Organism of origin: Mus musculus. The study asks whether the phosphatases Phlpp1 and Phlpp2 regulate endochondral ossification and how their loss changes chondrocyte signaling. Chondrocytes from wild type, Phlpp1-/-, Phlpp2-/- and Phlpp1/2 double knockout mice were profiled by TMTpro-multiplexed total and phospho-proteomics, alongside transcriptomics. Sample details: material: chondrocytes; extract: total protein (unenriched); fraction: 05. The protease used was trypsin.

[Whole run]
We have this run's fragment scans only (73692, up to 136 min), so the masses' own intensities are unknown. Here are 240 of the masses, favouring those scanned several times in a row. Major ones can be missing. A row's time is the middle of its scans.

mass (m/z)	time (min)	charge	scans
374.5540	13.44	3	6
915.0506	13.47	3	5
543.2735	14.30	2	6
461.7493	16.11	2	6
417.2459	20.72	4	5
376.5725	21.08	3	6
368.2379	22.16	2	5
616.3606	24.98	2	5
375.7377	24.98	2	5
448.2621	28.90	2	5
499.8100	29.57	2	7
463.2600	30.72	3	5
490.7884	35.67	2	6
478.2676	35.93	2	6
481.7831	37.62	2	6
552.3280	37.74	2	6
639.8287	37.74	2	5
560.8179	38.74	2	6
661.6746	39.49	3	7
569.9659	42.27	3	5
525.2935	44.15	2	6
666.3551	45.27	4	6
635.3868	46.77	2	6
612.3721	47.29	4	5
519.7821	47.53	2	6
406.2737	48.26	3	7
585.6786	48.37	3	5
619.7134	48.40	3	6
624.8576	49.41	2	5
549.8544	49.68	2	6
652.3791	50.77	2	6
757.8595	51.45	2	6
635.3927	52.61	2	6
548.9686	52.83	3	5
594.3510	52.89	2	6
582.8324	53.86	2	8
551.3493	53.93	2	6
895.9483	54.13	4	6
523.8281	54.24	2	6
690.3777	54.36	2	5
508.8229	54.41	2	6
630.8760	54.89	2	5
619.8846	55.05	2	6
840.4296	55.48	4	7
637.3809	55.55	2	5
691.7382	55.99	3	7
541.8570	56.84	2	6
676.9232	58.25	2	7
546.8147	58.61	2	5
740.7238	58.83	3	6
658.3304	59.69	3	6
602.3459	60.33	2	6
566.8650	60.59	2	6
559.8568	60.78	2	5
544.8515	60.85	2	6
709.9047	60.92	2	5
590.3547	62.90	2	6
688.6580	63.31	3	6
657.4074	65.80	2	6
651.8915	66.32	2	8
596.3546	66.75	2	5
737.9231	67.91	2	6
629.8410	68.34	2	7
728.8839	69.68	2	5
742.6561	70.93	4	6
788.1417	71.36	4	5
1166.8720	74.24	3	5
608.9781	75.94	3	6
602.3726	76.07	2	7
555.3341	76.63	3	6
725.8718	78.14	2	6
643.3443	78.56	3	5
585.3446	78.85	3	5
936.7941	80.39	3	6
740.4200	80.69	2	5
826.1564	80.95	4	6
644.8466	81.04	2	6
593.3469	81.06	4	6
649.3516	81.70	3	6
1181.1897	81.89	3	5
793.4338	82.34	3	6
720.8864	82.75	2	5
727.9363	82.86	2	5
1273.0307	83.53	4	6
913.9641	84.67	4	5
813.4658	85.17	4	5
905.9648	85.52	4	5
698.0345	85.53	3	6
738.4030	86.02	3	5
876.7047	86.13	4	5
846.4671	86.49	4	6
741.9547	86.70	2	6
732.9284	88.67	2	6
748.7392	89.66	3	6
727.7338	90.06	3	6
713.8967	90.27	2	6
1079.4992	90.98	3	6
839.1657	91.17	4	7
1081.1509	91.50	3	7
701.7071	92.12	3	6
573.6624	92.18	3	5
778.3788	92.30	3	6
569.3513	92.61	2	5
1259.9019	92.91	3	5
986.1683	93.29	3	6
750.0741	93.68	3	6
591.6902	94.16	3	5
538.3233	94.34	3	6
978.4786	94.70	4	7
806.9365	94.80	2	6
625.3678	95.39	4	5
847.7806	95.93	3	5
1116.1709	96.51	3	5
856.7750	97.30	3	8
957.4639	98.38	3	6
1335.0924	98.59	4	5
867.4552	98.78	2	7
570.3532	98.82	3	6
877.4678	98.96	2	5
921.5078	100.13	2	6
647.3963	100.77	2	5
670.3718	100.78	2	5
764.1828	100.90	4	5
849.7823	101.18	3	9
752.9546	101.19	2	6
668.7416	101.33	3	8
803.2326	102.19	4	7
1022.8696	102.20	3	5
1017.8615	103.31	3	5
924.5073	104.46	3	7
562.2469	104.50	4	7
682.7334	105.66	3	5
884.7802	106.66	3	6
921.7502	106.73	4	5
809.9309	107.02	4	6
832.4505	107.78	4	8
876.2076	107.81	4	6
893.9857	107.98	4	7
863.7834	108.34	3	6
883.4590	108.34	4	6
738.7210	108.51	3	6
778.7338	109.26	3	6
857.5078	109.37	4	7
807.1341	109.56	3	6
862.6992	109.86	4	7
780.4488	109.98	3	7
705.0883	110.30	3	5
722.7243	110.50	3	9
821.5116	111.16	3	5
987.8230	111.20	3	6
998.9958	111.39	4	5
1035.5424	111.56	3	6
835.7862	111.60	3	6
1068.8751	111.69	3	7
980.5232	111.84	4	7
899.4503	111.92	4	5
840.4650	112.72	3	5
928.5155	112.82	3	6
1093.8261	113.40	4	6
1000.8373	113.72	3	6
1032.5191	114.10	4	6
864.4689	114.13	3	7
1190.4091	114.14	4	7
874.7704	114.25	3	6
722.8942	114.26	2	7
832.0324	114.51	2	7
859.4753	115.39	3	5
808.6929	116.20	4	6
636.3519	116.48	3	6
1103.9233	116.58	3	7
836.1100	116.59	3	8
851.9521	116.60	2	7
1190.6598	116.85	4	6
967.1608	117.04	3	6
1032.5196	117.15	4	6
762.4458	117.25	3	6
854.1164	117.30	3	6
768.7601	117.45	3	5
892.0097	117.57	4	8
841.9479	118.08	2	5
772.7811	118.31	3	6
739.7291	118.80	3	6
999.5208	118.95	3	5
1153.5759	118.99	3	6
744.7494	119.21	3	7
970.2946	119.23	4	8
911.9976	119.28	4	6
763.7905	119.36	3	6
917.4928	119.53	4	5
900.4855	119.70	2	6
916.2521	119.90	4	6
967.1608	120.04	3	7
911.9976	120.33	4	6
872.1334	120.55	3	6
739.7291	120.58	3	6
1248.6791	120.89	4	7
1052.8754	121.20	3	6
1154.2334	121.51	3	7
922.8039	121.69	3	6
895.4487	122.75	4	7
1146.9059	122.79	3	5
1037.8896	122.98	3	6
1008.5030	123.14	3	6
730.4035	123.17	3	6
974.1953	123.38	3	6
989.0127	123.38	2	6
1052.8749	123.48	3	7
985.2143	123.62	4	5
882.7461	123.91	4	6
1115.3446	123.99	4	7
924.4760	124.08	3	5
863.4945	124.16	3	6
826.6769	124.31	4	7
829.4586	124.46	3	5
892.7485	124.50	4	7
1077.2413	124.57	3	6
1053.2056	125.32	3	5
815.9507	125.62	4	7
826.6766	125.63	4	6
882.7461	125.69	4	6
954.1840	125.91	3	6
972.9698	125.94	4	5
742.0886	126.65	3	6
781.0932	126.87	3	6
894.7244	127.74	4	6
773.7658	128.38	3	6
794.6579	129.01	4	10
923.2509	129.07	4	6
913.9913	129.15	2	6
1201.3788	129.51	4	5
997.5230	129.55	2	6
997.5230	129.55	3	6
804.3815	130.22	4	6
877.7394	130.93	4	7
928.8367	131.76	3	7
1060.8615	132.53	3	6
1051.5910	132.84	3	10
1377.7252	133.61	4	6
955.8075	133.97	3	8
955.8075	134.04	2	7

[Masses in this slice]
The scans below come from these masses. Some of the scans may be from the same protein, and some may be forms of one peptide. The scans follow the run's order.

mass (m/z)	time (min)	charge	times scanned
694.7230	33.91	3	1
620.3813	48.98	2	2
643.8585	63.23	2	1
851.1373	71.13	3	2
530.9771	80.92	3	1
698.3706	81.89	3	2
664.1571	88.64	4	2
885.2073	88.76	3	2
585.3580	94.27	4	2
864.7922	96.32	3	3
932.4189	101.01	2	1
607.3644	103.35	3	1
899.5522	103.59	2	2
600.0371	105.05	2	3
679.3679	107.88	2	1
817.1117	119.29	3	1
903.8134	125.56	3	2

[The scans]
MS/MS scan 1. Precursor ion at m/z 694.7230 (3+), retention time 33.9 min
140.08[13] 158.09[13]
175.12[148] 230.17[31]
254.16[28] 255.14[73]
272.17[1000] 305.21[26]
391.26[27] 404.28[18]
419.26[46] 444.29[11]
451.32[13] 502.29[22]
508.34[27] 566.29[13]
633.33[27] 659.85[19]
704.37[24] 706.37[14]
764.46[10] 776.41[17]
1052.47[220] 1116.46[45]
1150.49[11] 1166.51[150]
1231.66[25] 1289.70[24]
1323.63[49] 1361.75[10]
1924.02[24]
What each peak is: 508.34 = y2; 305.21 = tag ion; 659.85 = b10 2+; 451.32 = y1; 764.46 = y5
Hits:
* [+304.2071]-RPSVGSQSSQAGQGK[+304.2071]: 60%

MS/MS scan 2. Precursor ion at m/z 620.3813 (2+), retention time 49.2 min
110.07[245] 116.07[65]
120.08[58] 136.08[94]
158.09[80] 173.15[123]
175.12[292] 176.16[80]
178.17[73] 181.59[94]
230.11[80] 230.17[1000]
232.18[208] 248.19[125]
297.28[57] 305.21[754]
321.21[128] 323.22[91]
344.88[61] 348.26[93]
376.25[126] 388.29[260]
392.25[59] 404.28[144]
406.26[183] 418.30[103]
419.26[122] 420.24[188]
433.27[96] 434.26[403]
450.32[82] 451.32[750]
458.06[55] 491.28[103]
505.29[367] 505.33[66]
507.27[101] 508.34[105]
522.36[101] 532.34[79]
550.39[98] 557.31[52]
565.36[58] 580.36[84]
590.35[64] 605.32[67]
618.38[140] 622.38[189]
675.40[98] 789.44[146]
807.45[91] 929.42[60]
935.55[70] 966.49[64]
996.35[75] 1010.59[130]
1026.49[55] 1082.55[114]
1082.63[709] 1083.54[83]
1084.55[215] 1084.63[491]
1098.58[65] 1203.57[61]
What each peak is: 305.21 = tag ion; 451.32 = y1; 434.26 = b1; 505.29 = b2; 622.38 = y4; 406.26 = a1; 789.44 = b6; 618.38 = b3; 508.34 = y2; 675.40 = b4; 565.36 = y3
Hits:
* [+304.2071]-EALGGGK[+304.2071]: 99%

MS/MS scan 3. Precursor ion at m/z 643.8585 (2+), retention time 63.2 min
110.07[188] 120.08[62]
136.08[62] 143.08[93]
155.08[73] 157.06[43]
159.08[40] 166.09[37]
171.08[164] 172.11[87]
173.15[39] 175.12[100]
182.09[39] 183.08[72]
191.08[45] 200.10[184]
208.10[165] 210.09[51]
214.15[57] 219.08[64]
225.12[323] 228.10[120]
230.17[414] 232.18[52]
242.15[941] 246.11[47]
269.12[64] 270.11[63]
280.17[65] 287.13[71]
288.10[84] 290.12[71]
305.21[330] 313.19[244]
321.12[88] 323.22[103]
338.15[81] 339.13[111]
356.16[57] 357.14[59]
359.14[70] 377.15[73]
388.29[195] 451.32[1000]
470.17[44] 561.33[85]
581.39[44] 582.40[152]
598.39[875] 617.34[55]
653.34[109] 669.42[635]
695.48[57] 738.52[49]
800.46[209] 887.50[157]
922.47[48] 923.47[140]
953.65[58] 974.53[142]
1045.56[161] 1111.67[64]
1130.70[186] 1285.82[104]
What each peak is: 451.32 = y1; 242.15 = b2; 598.39 = y2; 669.42 = y3; 305.21 = tag ion; 225.12 = b2-NH3; 313.19 = b3; 800.46 = y4; 200.10 = int(QA); 1045.56 = y7; 887.50 = y5; 974.53 = y6; 228.10 = int(ASS-H2O); 172.11 = int(QA-CO); 377.15 = int(ASSM); 287.13 = int(QAS); 290.12 = int(SMA); 269.12 = int(QAS-H2O); 219.08 = int(SM); 120.08 = imm. F; 214.15 = a2; 246.11 = int(ASS); 191.08 = int(SM-CO); 159.08 = int(AS)
Hits:
* IQASSMAFK[+304.2071]: 99%

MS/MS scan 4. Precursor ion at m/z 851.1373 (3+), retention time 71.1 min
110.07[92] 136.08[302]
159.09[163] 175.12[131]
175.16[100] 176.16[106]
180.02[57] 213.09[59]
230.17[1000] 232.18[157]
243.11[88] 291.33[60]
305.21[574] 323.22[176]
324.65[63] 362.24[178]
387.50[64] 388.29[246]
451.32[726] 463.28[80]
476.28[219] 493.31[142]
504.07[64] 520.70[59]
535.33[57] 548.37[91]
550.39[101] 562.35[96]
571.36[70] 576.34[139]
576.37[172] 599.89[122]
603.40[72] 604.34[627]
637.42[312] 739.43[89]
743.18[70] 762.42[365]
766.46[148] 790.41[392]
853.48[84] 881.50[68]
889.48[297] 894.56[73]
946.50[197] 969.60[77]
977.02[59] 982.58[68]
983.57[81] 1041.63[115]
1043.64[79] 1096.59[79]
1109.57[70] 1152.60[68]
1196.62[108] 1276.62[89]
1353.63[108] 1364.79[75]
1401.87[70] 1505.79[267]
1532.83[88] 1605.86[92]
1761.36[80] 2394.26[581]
What each peak is: 451.32 = y1; 604.34 = b3; 305.21 = tag ion; 790.41 = b4; 762.42 = a4; 637.42 = y3; 136.08 = imm. Y; 889.48 = b5; 476.28 = b2; 946.50 = b6; 362.24 = b1; 159.09 = imm. W; 766.46 = y4; 576.34 = a3; 599.89 = y5 2+; 1353.63 = b9; 550.39 = y2; 1109.57 = b7; 881.50 = y10 2+
Hits:
* [+304.2071]-GNQWVGYEDK[+304.2071]ESVK[+304.2071]: 99%

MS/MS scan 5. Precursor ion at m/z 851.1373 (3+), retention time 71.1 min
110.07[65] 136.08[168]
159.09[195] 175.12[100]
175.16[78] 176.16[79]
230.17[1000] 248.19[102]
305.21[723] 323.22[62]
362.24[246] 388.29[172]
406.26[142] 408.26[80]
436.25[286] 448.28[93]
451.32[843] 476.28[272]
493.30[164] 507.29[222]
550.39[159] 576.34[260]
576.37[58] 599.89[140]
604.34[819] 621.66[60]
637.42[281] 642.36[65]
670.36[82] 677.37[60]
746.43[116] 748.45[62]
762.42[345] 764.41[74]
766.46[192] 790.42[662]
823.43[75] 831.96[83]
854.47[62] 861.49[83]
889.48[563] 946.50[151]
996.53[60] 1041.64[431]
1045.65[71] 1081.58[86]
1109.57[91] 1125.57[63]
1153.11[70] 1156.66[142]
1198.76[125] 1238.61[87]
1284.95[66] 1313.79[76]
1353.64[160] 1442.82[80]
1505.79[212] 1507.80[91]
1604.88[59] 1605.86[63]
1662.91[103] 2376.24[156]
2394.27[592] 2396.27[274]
Same precursor as scan 4 and at about the same time. Recurring here: that scan's b6, b7, b9, y1, y2, y3, y4 and y5 2+.
What each peak is: 451.32 = y1; 604.34 = b3; 305.21 = tag ion; 790.42 = b4; 889.48 = b5; 762.42 = a4; 637.42 = y3; 476.28 = b2; 576.34 = a3; 362.24 = b1; 159.09 = imm. W; 766.46 = y4; 136.08 = imm. Y; 1353.64 = b9; 550.39 = y2; 946.50 = b6; 599.89 = y5 2+; 1198.76 = y5; 1662.91 = y9; 448.28 = a2; 1109.57 = b7; 1238.61 = b8; 1081.58 = a7; 831.96 = y9 2+; 861.49 = a5; 1442.82 = y7; 1313.79 = y6; 764.41 = int(DK[+304.2071]ES); 748.45 = y4-H2O; 677.37 = int(EDK[+304.2071])
Hits:
* [+304.2071]-GNQWVGYEDK[+304.2071]ESVK[+304.2071]: 99%

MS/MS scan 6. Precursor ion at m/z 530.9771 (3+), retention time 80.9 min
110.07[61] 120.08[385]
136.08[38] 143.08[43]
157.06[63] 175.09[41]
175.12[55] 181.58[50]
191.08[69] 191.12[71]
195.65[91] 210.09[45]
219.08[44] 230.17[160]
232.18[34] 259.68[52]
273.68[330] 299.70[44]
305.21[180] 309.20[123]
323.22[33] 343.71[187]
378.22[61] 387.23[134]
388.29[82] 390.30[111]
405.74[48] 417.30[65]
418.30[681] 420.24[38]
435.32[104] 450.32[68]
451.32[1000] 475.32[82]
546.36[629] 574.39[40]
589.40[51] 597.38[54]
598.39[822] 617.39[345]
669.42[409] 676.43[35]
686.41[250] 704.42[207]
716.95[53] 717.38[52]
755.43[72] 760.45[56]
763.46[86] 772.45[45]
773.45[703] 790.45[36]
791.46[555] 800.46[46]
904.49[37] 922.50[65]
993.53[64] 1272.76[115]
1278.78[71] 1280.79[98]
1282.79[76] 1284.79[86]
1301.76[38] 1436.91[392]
Against scan 3, this peptide measures about 304.21 Da heavier. Shared peaks include scan 3's y1, y2, y3 and y4. Shifted by that mass: that scan's b2 to 546.36, b3 to 617.39.
What each peak is: 451.32 = y1; 598.39 = y2; 773.45 = b5-H2O; 418.30 = b1; 546.36 = b2; 791.46 = b5; 669.42 = y3; 120.08 = imm. F; 617.39 = b3; 686.41 = b4-H2O; 704.42 = b4; 305.21 = tag ion; 390.30 = a1; 763.46 = a5; 191.08 = int(SM-CO); 922.50 = b6; 993.53 = b7; 589.40 = a3; 800.46 = y4; 299.70 = y2 2+; 219.08 = int(SM); 904.49 = b6-H2O; 676.43 = a4
Hits:
* [+304.2071]-IQASSMAFK[+304.2071]: 99%

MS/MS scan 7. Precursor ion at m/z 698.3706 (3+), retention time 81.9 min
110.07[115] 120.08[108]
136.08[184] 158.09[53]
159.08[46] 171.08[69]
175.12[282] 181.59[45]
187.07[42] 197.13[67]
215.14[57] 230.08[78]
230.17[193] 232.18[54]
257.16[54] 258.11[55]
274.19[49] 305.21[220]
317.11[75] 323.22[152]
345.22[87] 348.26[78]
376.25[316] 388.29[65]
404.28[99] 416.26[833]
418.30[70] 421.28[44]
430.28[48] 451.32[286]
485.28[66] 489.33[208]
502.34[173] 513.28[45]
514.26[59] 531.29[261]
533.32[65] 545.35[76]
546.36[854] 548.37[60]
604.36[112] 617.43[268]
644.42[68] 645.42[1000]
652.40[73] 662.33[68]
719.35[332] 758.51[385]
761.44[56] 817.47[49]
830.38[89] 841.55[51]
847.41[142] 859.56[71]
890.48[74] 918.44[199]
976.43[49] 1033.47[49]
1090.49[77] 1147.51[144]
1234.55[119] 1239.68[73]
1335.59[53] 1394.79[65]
What each peak is: 645.42 = b4; 546.36 = b3; 416.26 = y4; 758.51 = b5; 719.35 = y7; 376.25 = b1; 175.12 = y1; 617.43 = a4; 531.29 = y5; 305.21 = tag ion; 489.33 = b2; 918.44 = y9; 1147.51 = y12; 847.41 = y8; 1234.55 = y13; 830.38 = y8-NH3; 345.22 = y3; 230.08 = int(GGD); 348.26 = a1; 1090.49 = y11; 317.11 = int(SGGD); 859.56 = b6; 662.33 = y6; 197.13 = int(LT-H2O); 514.26 = y5-NH3; 215.14 = int(LT); 258.11 = int(N[+0.9840]AA); 257.16 = y2-NH3; 1335.59 = y14; 158.09 = y1-NH3; 841.55 = b6-H2O; 274.19 = y2; 1033.47 = y10; 159.08 = int(DA-CO); 187.07 = int(DA)
Hits:
* [+304.2071]-AIGVLTSGGDAQGMN[+0.9840]AAVR: 99%

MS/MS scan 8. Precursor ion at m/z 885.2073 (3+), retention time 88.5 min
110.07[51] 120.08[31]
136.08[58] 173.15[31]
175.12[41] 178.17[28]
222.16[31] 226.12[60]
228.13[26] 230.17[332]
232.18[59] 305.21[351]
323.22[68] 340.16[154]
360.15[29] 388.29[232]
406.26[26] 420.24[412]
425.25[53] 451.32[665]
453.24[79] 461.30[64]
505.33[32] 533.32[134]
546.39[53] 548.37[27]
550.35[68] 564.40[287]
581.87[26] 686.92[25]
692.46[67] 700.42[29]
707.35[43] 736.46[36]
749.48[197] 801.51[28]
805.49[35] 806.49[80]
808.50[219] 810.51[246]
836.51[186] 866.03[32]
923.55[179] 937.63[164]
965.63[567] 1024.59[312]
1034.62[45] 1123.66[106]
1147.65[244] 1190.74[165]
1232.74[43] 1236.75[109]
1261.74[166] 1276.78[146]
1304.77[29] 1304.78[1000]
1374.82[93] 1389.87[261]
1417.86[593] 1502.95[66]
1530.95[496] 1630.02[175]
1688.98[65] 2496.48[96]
What each peak is: 1304.78 = b6; 451.32 = y1; 1417.86 = b7; 965.63 = b3; 1530.95 = b8; 420.24 = b1; 305.21 = tag ion; 1024.59 = y7; 564.40 = y2; 1389.87 = a7; 749.48 = y4; 836.51 = y5; 923.55 = y6; 1630.02 = b9; 1190.74 = b5; 937.63 = a3; 340.16 = int(PQN); 1276.78 = a6; 533.32 = b2; 1236.75 = y9; 1123.66 = y8; 453.24 = int(PQNI); 692.46 = y3; 1502.95 = a8; 1688.98 = y13; 226.12 = int(PQ); 546.39 = y2-H2O; 866.03 = b10 2+; 505.33 = a2; 360.15 = int(SSGQ); 700.42 = b7-H2O 2+; 228.13 = int(NI)
Hits:
* [+304.2071]-DLK[+304.2071]PQNILVTSSGQIK[+304.2071]: 99%

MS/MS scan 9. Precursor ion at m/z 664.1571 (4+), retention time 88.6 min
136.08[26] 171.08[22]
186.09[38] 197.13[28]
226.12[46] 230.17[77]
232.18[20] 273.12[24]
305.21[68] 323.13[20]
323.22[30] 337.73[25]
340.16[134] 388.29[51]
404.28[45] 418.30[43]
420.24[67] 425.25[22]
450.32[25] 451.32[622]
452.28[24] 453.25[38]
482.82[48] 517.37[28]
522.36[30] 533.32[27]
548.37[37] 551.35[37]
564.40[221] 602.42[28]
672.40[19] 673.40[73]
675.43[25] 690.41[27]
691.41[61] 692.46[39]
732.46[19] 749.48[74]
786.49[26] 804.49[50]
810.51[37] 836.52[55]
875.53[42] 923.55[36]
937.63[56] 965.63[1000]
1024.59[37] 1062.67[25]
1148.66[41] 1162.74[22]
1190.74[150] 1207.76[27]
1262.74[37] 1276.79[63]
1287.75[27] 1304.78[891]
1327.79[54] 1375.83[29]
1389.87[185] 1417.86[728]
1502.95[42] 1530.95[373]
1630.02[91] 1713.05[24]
Same neutral mass as scan 8, in a different charge state and at about the same time. Shared peaks include that scan's b9, y1, y2, y3, y4, y5, y6 and y7.
What each peak is: 965.63 = b3; 1304.78 = b6; 1417.86 = b7; 451.32 = y1; 1530.95 = b8; 564.40 = y2; 1389.87 = a7; 1190.74 = b5; 340.16 = int(PQN); 1630.02 = b9; 749.48 = y4; 305.21 = tag ion; 420.24 = b1; 1276.79 = a6; 937.63 = a3; 836.52 = y5; 226.12 = int(PQ); 1502.95 = a8; 692.46 = y3; 186.09 = int(GQ); 453.25 = int(PQNI); 1024.59 = y7; 923.55 = y6; 533.32 = b2; 1287.75 = b6-NH3; 1062.67 = b4; 675.43 = y3-NH3; 273.12 = int(SGQ); 1713.05 = b10-H2O; 1162.74 = a5
Hits:
* [+304.2071]-DLK[+304.2071]PQNILVTSSGQIK[+304.2071]: 99%

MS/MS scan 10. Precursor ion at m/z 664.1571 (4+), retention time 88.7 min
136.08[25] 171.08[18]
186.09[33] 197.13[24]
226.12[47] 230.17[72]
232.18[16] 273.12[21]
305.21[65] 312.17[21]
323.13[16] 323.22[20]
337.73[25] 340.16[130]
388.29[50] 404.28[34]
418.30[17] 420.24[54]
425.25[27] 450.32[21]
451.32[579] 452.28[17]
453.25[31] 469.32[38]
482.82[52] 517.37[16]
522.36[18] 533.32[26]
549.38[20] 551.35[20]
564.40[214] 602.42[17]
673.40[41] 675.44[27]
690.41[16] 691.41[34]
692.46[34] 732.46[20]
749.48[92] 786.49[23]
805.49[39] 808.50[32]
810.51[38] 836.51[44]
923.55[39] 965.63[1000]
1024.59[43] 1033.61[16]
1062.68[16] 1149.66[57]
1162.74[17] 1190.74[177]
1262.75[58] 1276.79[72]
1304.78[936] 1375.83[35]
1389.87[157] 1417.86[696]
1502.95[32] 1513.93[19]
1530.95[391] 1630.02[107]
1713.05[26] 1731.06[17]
The same precursor as scan 9 and at about the same time. The peaks in common include scan 9's b9, y1, y2, y3, y4, y5, y6 and y7.
What each peak is: 965.63 = b3; 1304.78 = b6; 1417.86 = b7; 451.32 = y1; 1530.95 = b8; 564.40 = y2; 1190.74 = b5; 1389.87 = a7; 340.16 = int(PQN); 1630.02 = b9; 749.48 = y4; 1276.79 = a6; 305.21 = tag ion; 420.24 = b1; 226.12 = int(PQ); 836.51 = y5; 1024.59 = y7; 923.55 = y6; 692.46 = y3; 186.09 = int(GQ); 1502.95 = a8; 453.25 = int(PQNI); 675.44 = y3-NH3; 1713.05 = b10-H2O; 533.32 = b2; 273.12 = int(SGQ); 732.46 = y4-NH3; 1513.93 = b8-NH3; 1731.06 = b10; 1162.74 = a5; 1062.68 = b4
Hits:
* [+304.2071]-DLK[+304.2071]PQNILVTSSGQIK[+304.2071]: 99%

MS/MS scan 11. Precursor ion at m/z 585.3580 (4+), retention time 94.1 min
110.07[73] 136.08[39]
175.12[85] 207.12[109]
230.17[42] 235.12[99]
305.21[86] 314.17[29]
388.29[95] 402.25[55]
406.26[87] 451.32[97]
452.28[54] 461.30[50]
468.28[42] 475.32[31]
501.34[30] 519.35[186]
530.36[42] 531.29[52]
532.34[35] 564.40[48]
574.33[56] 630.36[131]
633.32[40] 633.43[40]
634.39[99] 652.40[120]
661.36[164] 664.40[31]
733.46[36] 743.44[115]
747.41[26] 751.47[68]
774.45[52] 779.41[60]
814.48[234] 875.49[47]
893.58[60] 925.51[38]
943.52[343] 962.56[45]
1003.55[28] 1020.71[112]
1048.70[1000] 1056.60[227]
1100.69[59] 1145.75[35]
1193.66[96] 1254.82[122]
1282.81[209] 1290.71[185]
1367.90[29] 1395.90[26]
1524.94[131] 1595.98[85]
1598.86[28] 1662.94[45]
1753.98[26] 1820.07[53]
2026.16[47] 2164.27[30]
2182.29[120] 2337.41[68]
What each peak is: 1048.70 = b4; 943.52 = y8; 814.48 = y7; 1056.60 = y9; 1282.81 = b6; 519.35 = b2; 1290.71 = y11; 1524.94 = b8; 630.36 = y5; 1254.82 = a6; 743.44 = y6; 1020.71 = a4; 207.12 = int(PH-CO); 235.12 = int(PH); 1193.66 = y10; 406.26 = b1; 305.21 = tag ion; 175.12 = y1; 1595.98 = b9; 110.07 = imm. H; 402.25 = y3; 1820.07 = y13; 531.29 = y4; 530.36 = int(PK[+304.2071]); 925.51 = y8-H2O; 1145.75 = b5; 501.34 = b2-H2O; 314.17 = int(LEA); 1367.90 = a7; 1395.90 = b7
Hits:
* [+304.2071]-TLPK[+304.2071]PHLEAIVENLR: 99%
Another precursor seems to contribute: [+304.2071]-FVTVQTISGTGALR (3+), giving 574.33 = y6; 652.40 = b3; 661.36 = y7; 751.47 = b4; 774.45 = y8; 875.49 = y9; 1003.55 = y10

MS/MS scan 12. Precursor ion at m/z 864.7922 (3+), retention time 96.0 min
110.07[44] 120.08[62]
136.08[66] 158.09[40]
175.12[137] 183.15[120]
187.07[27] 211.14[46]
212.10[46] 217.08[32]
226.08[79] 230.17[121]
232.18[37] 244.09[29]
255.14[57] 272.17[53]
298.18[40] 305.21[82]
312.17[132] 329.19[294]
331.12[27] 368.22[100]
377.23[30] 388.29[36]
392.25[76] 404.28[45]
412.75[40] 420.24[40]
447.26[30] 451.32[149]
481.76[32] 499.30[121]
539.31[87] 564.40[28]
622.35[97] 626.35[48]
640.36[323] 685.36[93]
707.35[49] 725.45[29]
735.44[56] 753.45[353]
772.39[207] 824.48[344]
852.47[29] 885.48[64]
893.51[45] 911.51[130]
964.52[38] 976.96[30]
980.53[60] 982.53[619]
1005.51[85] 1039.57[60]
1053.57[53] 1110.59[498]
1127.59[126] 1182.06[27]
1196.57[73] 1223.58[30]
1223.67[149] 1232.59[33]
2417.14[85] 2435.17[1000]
What each peak is: 982.53 = y10; 1110.59 = y12; 753.45 = b4; 824.48 = b5; 640.36 = b3; 329.19 = y3; 772.39 = y8; 1223.67 = y13; 175.12 = y1; 312.17 = y3-NH3; 911.51 = b6; 1127.59 = b8; 499.30 = y5; 183.15 = int(PI-CO); 622.35 = b3-H2O; 685.36 = y7; 539.31 = b2; 305.21 = tag ion; 226.08 = int(EN-H2O); 392.25 = b1; 885.48 = y9; 120.08 = imm. F; 980.53 = b7-H2O; 735.44 = b4-H2O; 1053.57 = y11; 211.14 = int(PI); 893.51 = b6-H2O; 298.18 = int(PIS); 158.09 = y1-NH3; 964.52 = y10-H2O; 217.08 = int(SE); 244.09 = int(EN); 725.45 = a4; 187.07 = int(GE); 331.12 = int(SEN)
Hits:
* [+304.2071]-SFTLASSENQLGAPISGEGLPGR: 95%

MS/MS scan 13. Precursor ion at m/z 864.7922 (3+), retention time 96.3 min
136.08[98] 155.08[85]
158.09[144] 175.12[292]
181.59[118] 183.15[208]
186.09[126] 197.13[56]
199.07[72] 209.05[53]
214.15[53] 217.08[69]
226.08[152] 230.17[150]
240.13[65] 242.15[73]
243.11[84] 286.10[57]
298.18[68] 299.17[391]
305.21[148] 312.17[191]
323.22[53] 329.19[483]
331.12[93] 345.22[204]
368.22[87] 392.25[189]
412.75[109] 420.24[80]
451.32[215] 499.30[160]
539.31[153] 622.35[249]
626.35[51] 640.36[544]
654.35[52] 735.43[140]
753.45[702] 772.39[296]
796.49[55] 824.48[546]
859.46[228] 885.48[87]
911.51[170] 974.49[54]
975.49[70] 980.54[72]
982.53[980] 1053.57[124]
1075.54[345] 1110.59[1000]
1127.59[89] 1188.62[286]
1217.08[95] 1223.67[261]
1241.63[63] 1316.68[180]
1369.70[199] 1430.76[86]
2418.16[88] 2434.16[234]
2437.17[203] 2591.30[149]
The same precursor as scan 12 and at about the same time. Recurring here: that scan's y3, y5, y8, y9, y10, y11, y12 and y13.
What each peak is: 1110.59 = y12; 982.53 = y10; 753.45 = b4; 824.48 = b5; 640.36 = b3; 329.19 = y3; 299.17 = int(QLG); 772.39 = y8; 175.12 = y1; 1223.67 = y13; 622.35 = b3-H2O; 1369.70 = b10; 312.17 = y3-NH3; 392.25 = b1; 911.51 = b6; 499.30 = y5; 539.31 = b2; 305.21 = tag ion; 158.09 = y1-NH3; 735.43 = b4-H2O; 1053.57 = y11; 331.12 = int(SEN); 1127.59 = b8; 885.48 = y9; 155.08 = int(PG); 243.11 = int(NQ); 242.15 = int(QL); 980.54 = b7-H2O; 199.07 = int(SE-H2O); 217.08 = int(SE); 298.18 = int(PIS); 1241.63 = b9; 796.49 = a5; 214.15 = int(QL-CO)
Hits:
* [+304.2071]-SFTLASSENQLGAPISGEGLPGR: 99%

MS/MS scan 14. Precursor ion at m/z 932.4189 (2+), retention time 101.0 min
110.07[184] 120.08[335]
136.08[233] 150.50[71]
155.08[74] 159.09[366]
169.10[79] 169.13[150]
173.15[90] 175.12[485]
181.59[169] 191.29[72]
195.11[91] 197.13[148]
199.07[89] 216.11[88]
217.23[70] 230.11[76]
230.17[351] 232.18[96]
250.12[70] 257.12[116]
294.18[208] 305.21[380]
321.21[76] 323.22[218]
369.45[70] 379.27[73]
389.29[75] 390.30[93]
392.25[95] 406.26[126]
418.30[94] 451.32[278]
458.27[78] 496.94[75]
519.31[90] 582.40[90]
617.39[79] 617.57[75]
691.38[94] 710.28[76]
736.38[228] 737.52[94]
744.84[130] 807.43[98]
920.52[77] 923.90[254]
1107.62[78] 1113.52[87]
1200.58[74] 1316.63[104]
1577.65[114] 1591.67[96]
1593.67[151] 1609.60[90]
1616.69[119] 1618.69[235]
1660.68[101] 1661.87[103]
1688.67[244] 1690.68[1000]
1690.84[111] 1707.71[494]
What each peak is: no ion series assigned
Hits: unassigned

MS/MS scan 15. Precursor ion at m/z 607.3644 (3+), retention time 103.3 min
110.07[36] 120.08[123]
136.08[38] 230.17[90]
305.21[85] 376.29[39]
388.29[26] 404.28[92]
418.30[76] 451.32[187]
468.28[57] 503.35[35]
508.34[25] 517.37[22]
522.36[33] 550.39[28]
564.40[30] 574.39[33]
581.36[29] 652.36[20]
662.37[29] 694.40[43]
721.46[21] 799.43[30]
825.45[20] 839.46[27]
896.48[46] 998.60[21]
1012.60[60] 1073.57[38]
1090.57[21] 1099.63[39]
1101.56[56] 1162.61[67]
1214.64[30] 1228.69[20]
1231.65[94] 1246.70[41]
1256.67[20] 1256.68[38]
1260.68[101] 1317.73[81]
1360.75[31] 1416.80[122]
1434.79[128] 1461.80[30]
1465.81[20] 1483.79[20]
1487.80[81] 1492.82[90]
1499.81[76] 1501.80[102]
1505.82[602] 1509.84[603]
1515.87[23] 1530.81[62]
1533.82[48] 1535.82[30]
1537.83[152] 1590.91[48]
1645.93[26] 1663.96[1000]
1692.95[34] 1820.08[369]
What each peak is: 1820.08 = p; 451.32 = y1; 120.08 = imm. F; 1416.80 = y10; 404.28 = b1; 305.21 = tag ion; 1317.73 = y9; 1012.60 = y6; 1246.70 = y8; 1099.63 = y7; 376.29 = a1; 1256.68 = b9; 503.35 = b2; 574.39 = b3; 564.40 = y2; 721.46 = b4; 1228.69 = y8-H2O
Hits:
* [+304.2071]-VVAFSPVTELK[+304.2071], carrying a sodium ion in place of a proton (+21.982 Da) at an undetermined site: 90%

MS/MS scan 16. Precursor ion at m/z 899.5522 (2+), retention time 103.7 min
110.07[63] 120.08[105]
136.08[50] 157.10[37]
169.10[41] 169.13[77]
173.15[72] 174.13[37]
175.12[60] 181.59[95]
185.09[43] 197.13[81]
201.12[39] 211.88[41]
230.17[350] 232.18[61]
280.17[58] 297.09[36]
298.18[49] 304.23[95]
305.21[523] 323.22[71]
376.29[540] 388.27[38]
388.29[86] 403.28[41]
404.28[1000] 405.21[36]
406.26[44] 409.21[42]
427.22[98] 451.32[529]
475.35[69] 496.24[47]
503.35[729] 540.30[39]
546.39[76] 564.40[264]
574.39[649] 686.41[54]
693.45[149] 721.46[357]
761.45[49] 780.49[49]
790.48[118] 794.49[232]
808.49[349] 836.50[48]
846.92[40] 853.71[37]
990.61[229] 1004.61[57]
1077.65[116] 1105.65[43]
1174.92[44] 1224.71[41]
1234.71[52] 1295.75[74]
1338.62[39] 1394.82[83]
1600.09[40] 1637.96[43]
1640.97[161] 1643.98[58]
Relative to scan 15, the neutral mass is about 21.98 Da lighter. Shared peaks include scan 15's b1, b2, b3, b4, y1 and y2. Shifted by that mass: that scan's b9 to 1234.71, y6 to 990.61, y7 to 1077.65, y8 to 1224.71, y9 to 1295.75.
What each peak is: 404.28 = b1; 503.35 = b2; 574.39 = b3; 376.29 = a1; 451.32 = y1; 305.21 = tag ion; 721.46 = b4; 808.49 = b5; 564.40 = y2; 794.49 = y4; 990.61 = y6; 790.48 = b5-H2O; 1077.65 = y7; 120.08 = imm. F; 427.22 = int(PVTE); 1394.82 = y10; 197.13 = int(PV); 169.13 = int(PV-CO); 546.39 = a3; 1295.75 = y9; 475.35 = a2; 280.17 = int(PVT-H2O); 1004.61 = b7; 1234.71 = b9; 298.18 = int(PVT); 780.49 = a5; 185.09 = int(SP); 1105.65 = b8; 1224.71 = y8; 201.12 = int(VT); 540.30 = int(PVTEL); 157.10 = int(SP-CO); 405.21 = int(VAFS)
Hits:
* [+304.2071]-VVAFSPVTELK[+304.2071]: 99%

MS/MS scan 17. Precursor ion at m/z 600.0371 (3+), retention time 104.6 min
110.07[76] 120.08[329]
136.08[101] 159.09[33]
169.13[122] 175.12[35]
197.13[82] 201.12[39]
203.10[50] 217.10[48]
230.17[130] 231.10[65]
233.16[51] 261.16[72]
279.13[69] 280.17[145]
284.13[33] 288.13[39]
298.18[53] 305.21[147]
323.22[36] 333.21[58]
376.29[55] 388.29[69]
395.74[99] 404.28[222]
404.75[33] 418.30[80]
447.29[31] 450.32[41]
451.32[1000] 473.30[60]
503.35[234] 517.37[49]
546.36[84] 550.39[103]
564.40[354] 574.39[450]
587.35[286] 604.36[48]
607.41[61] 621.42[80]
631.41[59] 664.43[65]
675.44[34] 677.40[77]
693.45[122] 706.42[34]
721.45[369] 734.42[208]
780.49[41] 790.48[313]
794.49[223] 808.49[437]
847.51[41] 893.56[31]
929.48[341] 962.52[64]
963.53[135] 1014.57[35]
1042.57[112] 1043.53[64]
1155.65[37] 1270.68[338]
The same neutral mass as scan 16, in a different charge state. Recurring here: that scan's b1, b2, b3, b4, b5, y1, y2 and y4.
What each peak is: 451.32 = y1; 574.39 = b3; 808.49 = b5; 721.45 = b4; 564.40 = y2; 120.08 = imm. F; 790.48 = b5-H2O; 503.35 = b2; 794.49 = y4; 404.28 = b1; 305.21 = tag ion; 280.17 = int(PVT-H2O); 693.45 = y3; 169.13 = int(PV-CO); 197.13 = int(PV); 231.10 = int(TE); 376.29 = a1; 298.18 = int(PVT); 203.10 = int(TE-CO); 780.49 = a5; 201.12 = int(VT); 675.44 = y3-H2O; 893.56 = y5
Hits:
* [+304.2071]-VVAFSPVTELK[+304.2071]: 99%

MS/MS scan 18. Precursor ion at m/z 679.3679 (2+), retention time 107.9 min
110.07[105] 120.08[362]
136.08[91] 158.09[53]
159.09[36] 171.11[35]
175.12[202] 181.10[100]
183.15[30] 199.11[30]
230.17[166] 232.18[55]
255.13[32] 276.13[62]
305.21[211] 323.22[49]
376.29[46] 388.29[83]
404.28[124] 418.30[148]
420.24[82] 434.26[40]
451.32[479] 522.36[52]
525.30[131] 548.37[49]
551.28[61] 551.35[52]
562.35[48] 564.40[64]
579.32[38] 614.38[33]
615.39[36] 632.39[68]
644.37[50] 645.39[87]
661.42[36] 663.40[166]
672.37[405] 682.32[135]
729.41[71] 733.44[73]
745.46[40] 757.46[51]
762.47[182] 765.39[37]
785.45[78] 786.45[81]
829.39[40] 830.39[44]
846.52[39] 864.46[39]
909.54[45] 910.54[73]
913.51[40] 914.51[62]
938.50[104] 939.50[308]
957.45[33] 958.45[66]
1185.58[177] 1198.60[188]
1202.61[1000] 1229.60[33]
What each peak is: 120.08 = imm. F; 305.21 = tag ion; 175.12 = y1; 682.32 = b3; 938.50 = y7; 420.24 = b1; 551.28 = b2; 158.09 = y1-NH3; 829.39 = b4; 957.45 = b5
Hits:
* [+304.2071]-DMMFQLLR: 99%

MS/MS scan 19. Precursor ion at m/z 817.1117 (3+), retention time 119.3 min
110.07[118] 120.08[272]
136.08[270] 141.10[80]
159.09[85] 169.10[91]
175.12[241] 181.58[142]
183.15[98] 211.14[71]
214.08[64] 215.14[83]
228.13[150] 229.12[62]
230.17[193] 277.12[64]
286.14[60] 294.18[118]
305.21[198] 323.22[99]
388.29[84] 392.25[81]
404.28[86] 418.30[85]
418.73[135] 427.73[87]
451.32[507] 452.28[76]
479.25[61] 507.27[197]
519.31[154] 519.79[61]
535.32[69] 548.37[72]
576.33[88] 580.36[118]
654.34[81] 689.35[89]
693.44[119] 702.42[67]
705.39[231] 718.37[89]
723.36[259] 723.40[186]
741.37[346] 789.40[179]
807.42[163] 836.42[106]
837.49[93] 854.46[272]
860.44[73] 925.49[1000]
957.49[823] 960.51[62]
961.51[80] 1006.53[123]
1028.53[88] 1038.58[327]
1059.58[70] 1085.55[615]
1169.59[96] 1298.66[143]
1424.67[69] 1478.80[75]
What each peak is: 925.49 = b6; 957.49 = y10; 1085.55 = y12; 741.37 = b4; 1038.58 = b7; 120.08 = imm. F; 854.46 = b5; 723.36 = b4-H2O; 175.12 = y1; 305.21 = tag ion; 507.27 = b2; 789.40 = y8; 228.13 = int(LN); 1298.66 = y14; 169.10 = int(AP); 718.37 = y7; 1028.53 = y11; 654.34 = b3; 392.25 = b1; 141.10 = int(AP-CO); 860.44 = y9; 479.25 = y10 2+
Hits:
* [+304.2071]-SN[+0.9840]FSLAILNVGAPAAGMNAAVR: 99%

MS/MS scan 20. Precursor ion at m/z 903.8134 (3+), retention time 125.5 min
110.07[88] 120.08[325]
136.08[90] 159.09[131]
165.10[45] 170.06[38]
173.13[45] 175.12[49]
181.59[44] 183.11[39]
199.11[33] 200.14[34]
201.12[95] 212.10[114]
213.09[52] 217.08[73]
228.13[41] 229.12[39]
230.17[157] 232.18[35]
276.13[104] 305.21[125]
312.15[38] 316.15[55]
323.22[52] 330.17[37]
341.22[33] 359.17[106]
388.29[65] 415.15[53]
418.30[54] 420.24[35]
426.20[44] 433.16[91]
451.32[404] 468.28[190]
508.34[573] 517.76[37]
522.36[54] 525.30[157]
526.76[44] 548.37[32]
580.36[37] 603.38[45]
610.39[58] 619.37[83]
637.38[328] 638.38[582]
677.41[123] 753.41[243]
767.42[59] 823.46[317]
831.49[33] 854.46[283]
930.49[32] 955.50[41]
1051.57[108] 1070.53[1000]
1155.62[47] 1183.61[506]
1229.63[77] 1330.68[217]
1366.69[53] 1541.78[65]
What each peak is: 1070.53 = b7; 638.38 = b3; 508.34 = y2; 1183.61 = b8; 451.32 = y1; 637.38 = y3; 120.08 = imm. F; 823.46 = y4; 854.46 = b5; 753.41 = b4; 1330.68 = b9; 468.28 = b1; 525.30 = b2; 159.09 = imm. W; 305.21 = tag ion; 1051.57 = y6; 276.13 = int(FQ); 201.12 = int(TV); 433.16 = int(N[+0.9840]TTD); 136.08 = imm. Y; 619.37 = y3-H2O; 217.08 = int(N[+0.9840]T); 1541.78 = b11-H2O; 610.39 = a3; 316.15 = int(TVD); 1155.62 = a8; 173.13 = int(TV-CO); 955.50 = b6; 229.12 = int(IN[+0.9840]); 183.11 = int(TV-H2O); 330.17 = int(IN[+0.9840]T)
Hits:
* [+304.2071]-YGIN[+0.9840]TTDIFQTVDLWEGK[+304.2071]: 99%

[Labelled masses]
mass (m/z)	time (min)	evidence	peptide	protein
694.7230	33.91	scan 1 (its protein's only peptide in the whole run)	[+304.2071]-RPSVGSQSSQAGQGK[+304.2071] (uncertain)	Phf8, if the peptide is right (rests on one peptide)
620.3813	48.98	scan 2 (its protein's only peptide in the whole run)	[+304.2071]-EALGGGK[+304.2071]	Mylk2 (rests on one peptide)
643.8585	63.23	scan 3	IQASSMAFK[+304.2071]	Tagln2
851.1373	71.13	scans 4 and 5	[+304.2071]-GNQWVGYEDK[+304.2071]ESVK[+304.2071]	Chi3l1
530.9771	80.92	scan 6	[+304.2071]-IQASSMAFK[+304.2071]	Tagln2
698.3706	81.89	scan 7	[+304.2071]-AIGVLTSGGDAQGMN[+0.9840]AAVR	Pfkl (or a close relative)
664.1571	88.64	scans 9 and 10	[+304.2071]-DLK[+304.2071]PQNILVTSSGQIK[+304.2071]	Cdk6
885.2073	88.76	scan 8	[+304.2071]-DLK[+304.2071]PQNILVTSSGQIK[+304.2071]	Cdk6
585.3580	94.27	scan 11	[+304.2071]-TLPK[+304.2071]PHLEAIVENLR	Pfkl
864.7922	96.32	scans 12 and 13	[+304.2071]-SFTLASSENQLGAPISGEGLPGR	Chi3l1
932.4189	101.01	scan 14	unknown	-
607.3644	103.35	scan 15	[+304.2071]-VVAFSPVTELK[+304.2071] and a sodium ion in place of a proton (+21.982 Da), position not fixed by the fragments	Pfkl
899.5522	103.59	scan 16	[+304.2071]-VVAFSPVTELK[+304.2071]	Pfkl
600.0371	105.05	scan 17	[+304.2071]-VVAFSPVTELK[+304.2071]	Pfkl
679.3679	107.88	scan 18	[+304.2071]-DMMFQLLR	Cdk6
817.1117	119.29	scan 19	[+304.2071]-SN[+0.9840]FSLAILNVGAPAAGMNAAVR	Pfkl
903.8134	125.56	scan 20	[+304.2071]-YGIN[+0.9840]TTDIFQTVDLWEGK[+304.2071]	Tagln2

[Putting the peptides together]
- Scans 3, 6 and 20: 2 peptides of Transgelin-2 (Tagln2, Q9WVA4). These scans cover residues 80-88 and 103-120 of its 199 residues.
- Scans 4, 5, 12 and 13: 2 peptides of Chitinase-3-like protein 1 (Chi3l1, Q61362). These scans cover residues 273-295 and 331-344 of its 389 residues.
- Scans 7, 11, 15, 16, 17 and 19: 4 peptides of ATP-dependent 6-phosphofructokinase, liver type (Pfkl, P12382). These scans cover residues 17-35, 398-419, 471-485 and 716-726 of its 780 residues. 1 of the peptides could also come from a close relative.
- Scans 8, 9, 10 and 18: 2 peptides of Cyclin-dependent kinase 6 (Cdk6, Q64261). These scans cover residues 124-131 and 145-160 of its 326 residues.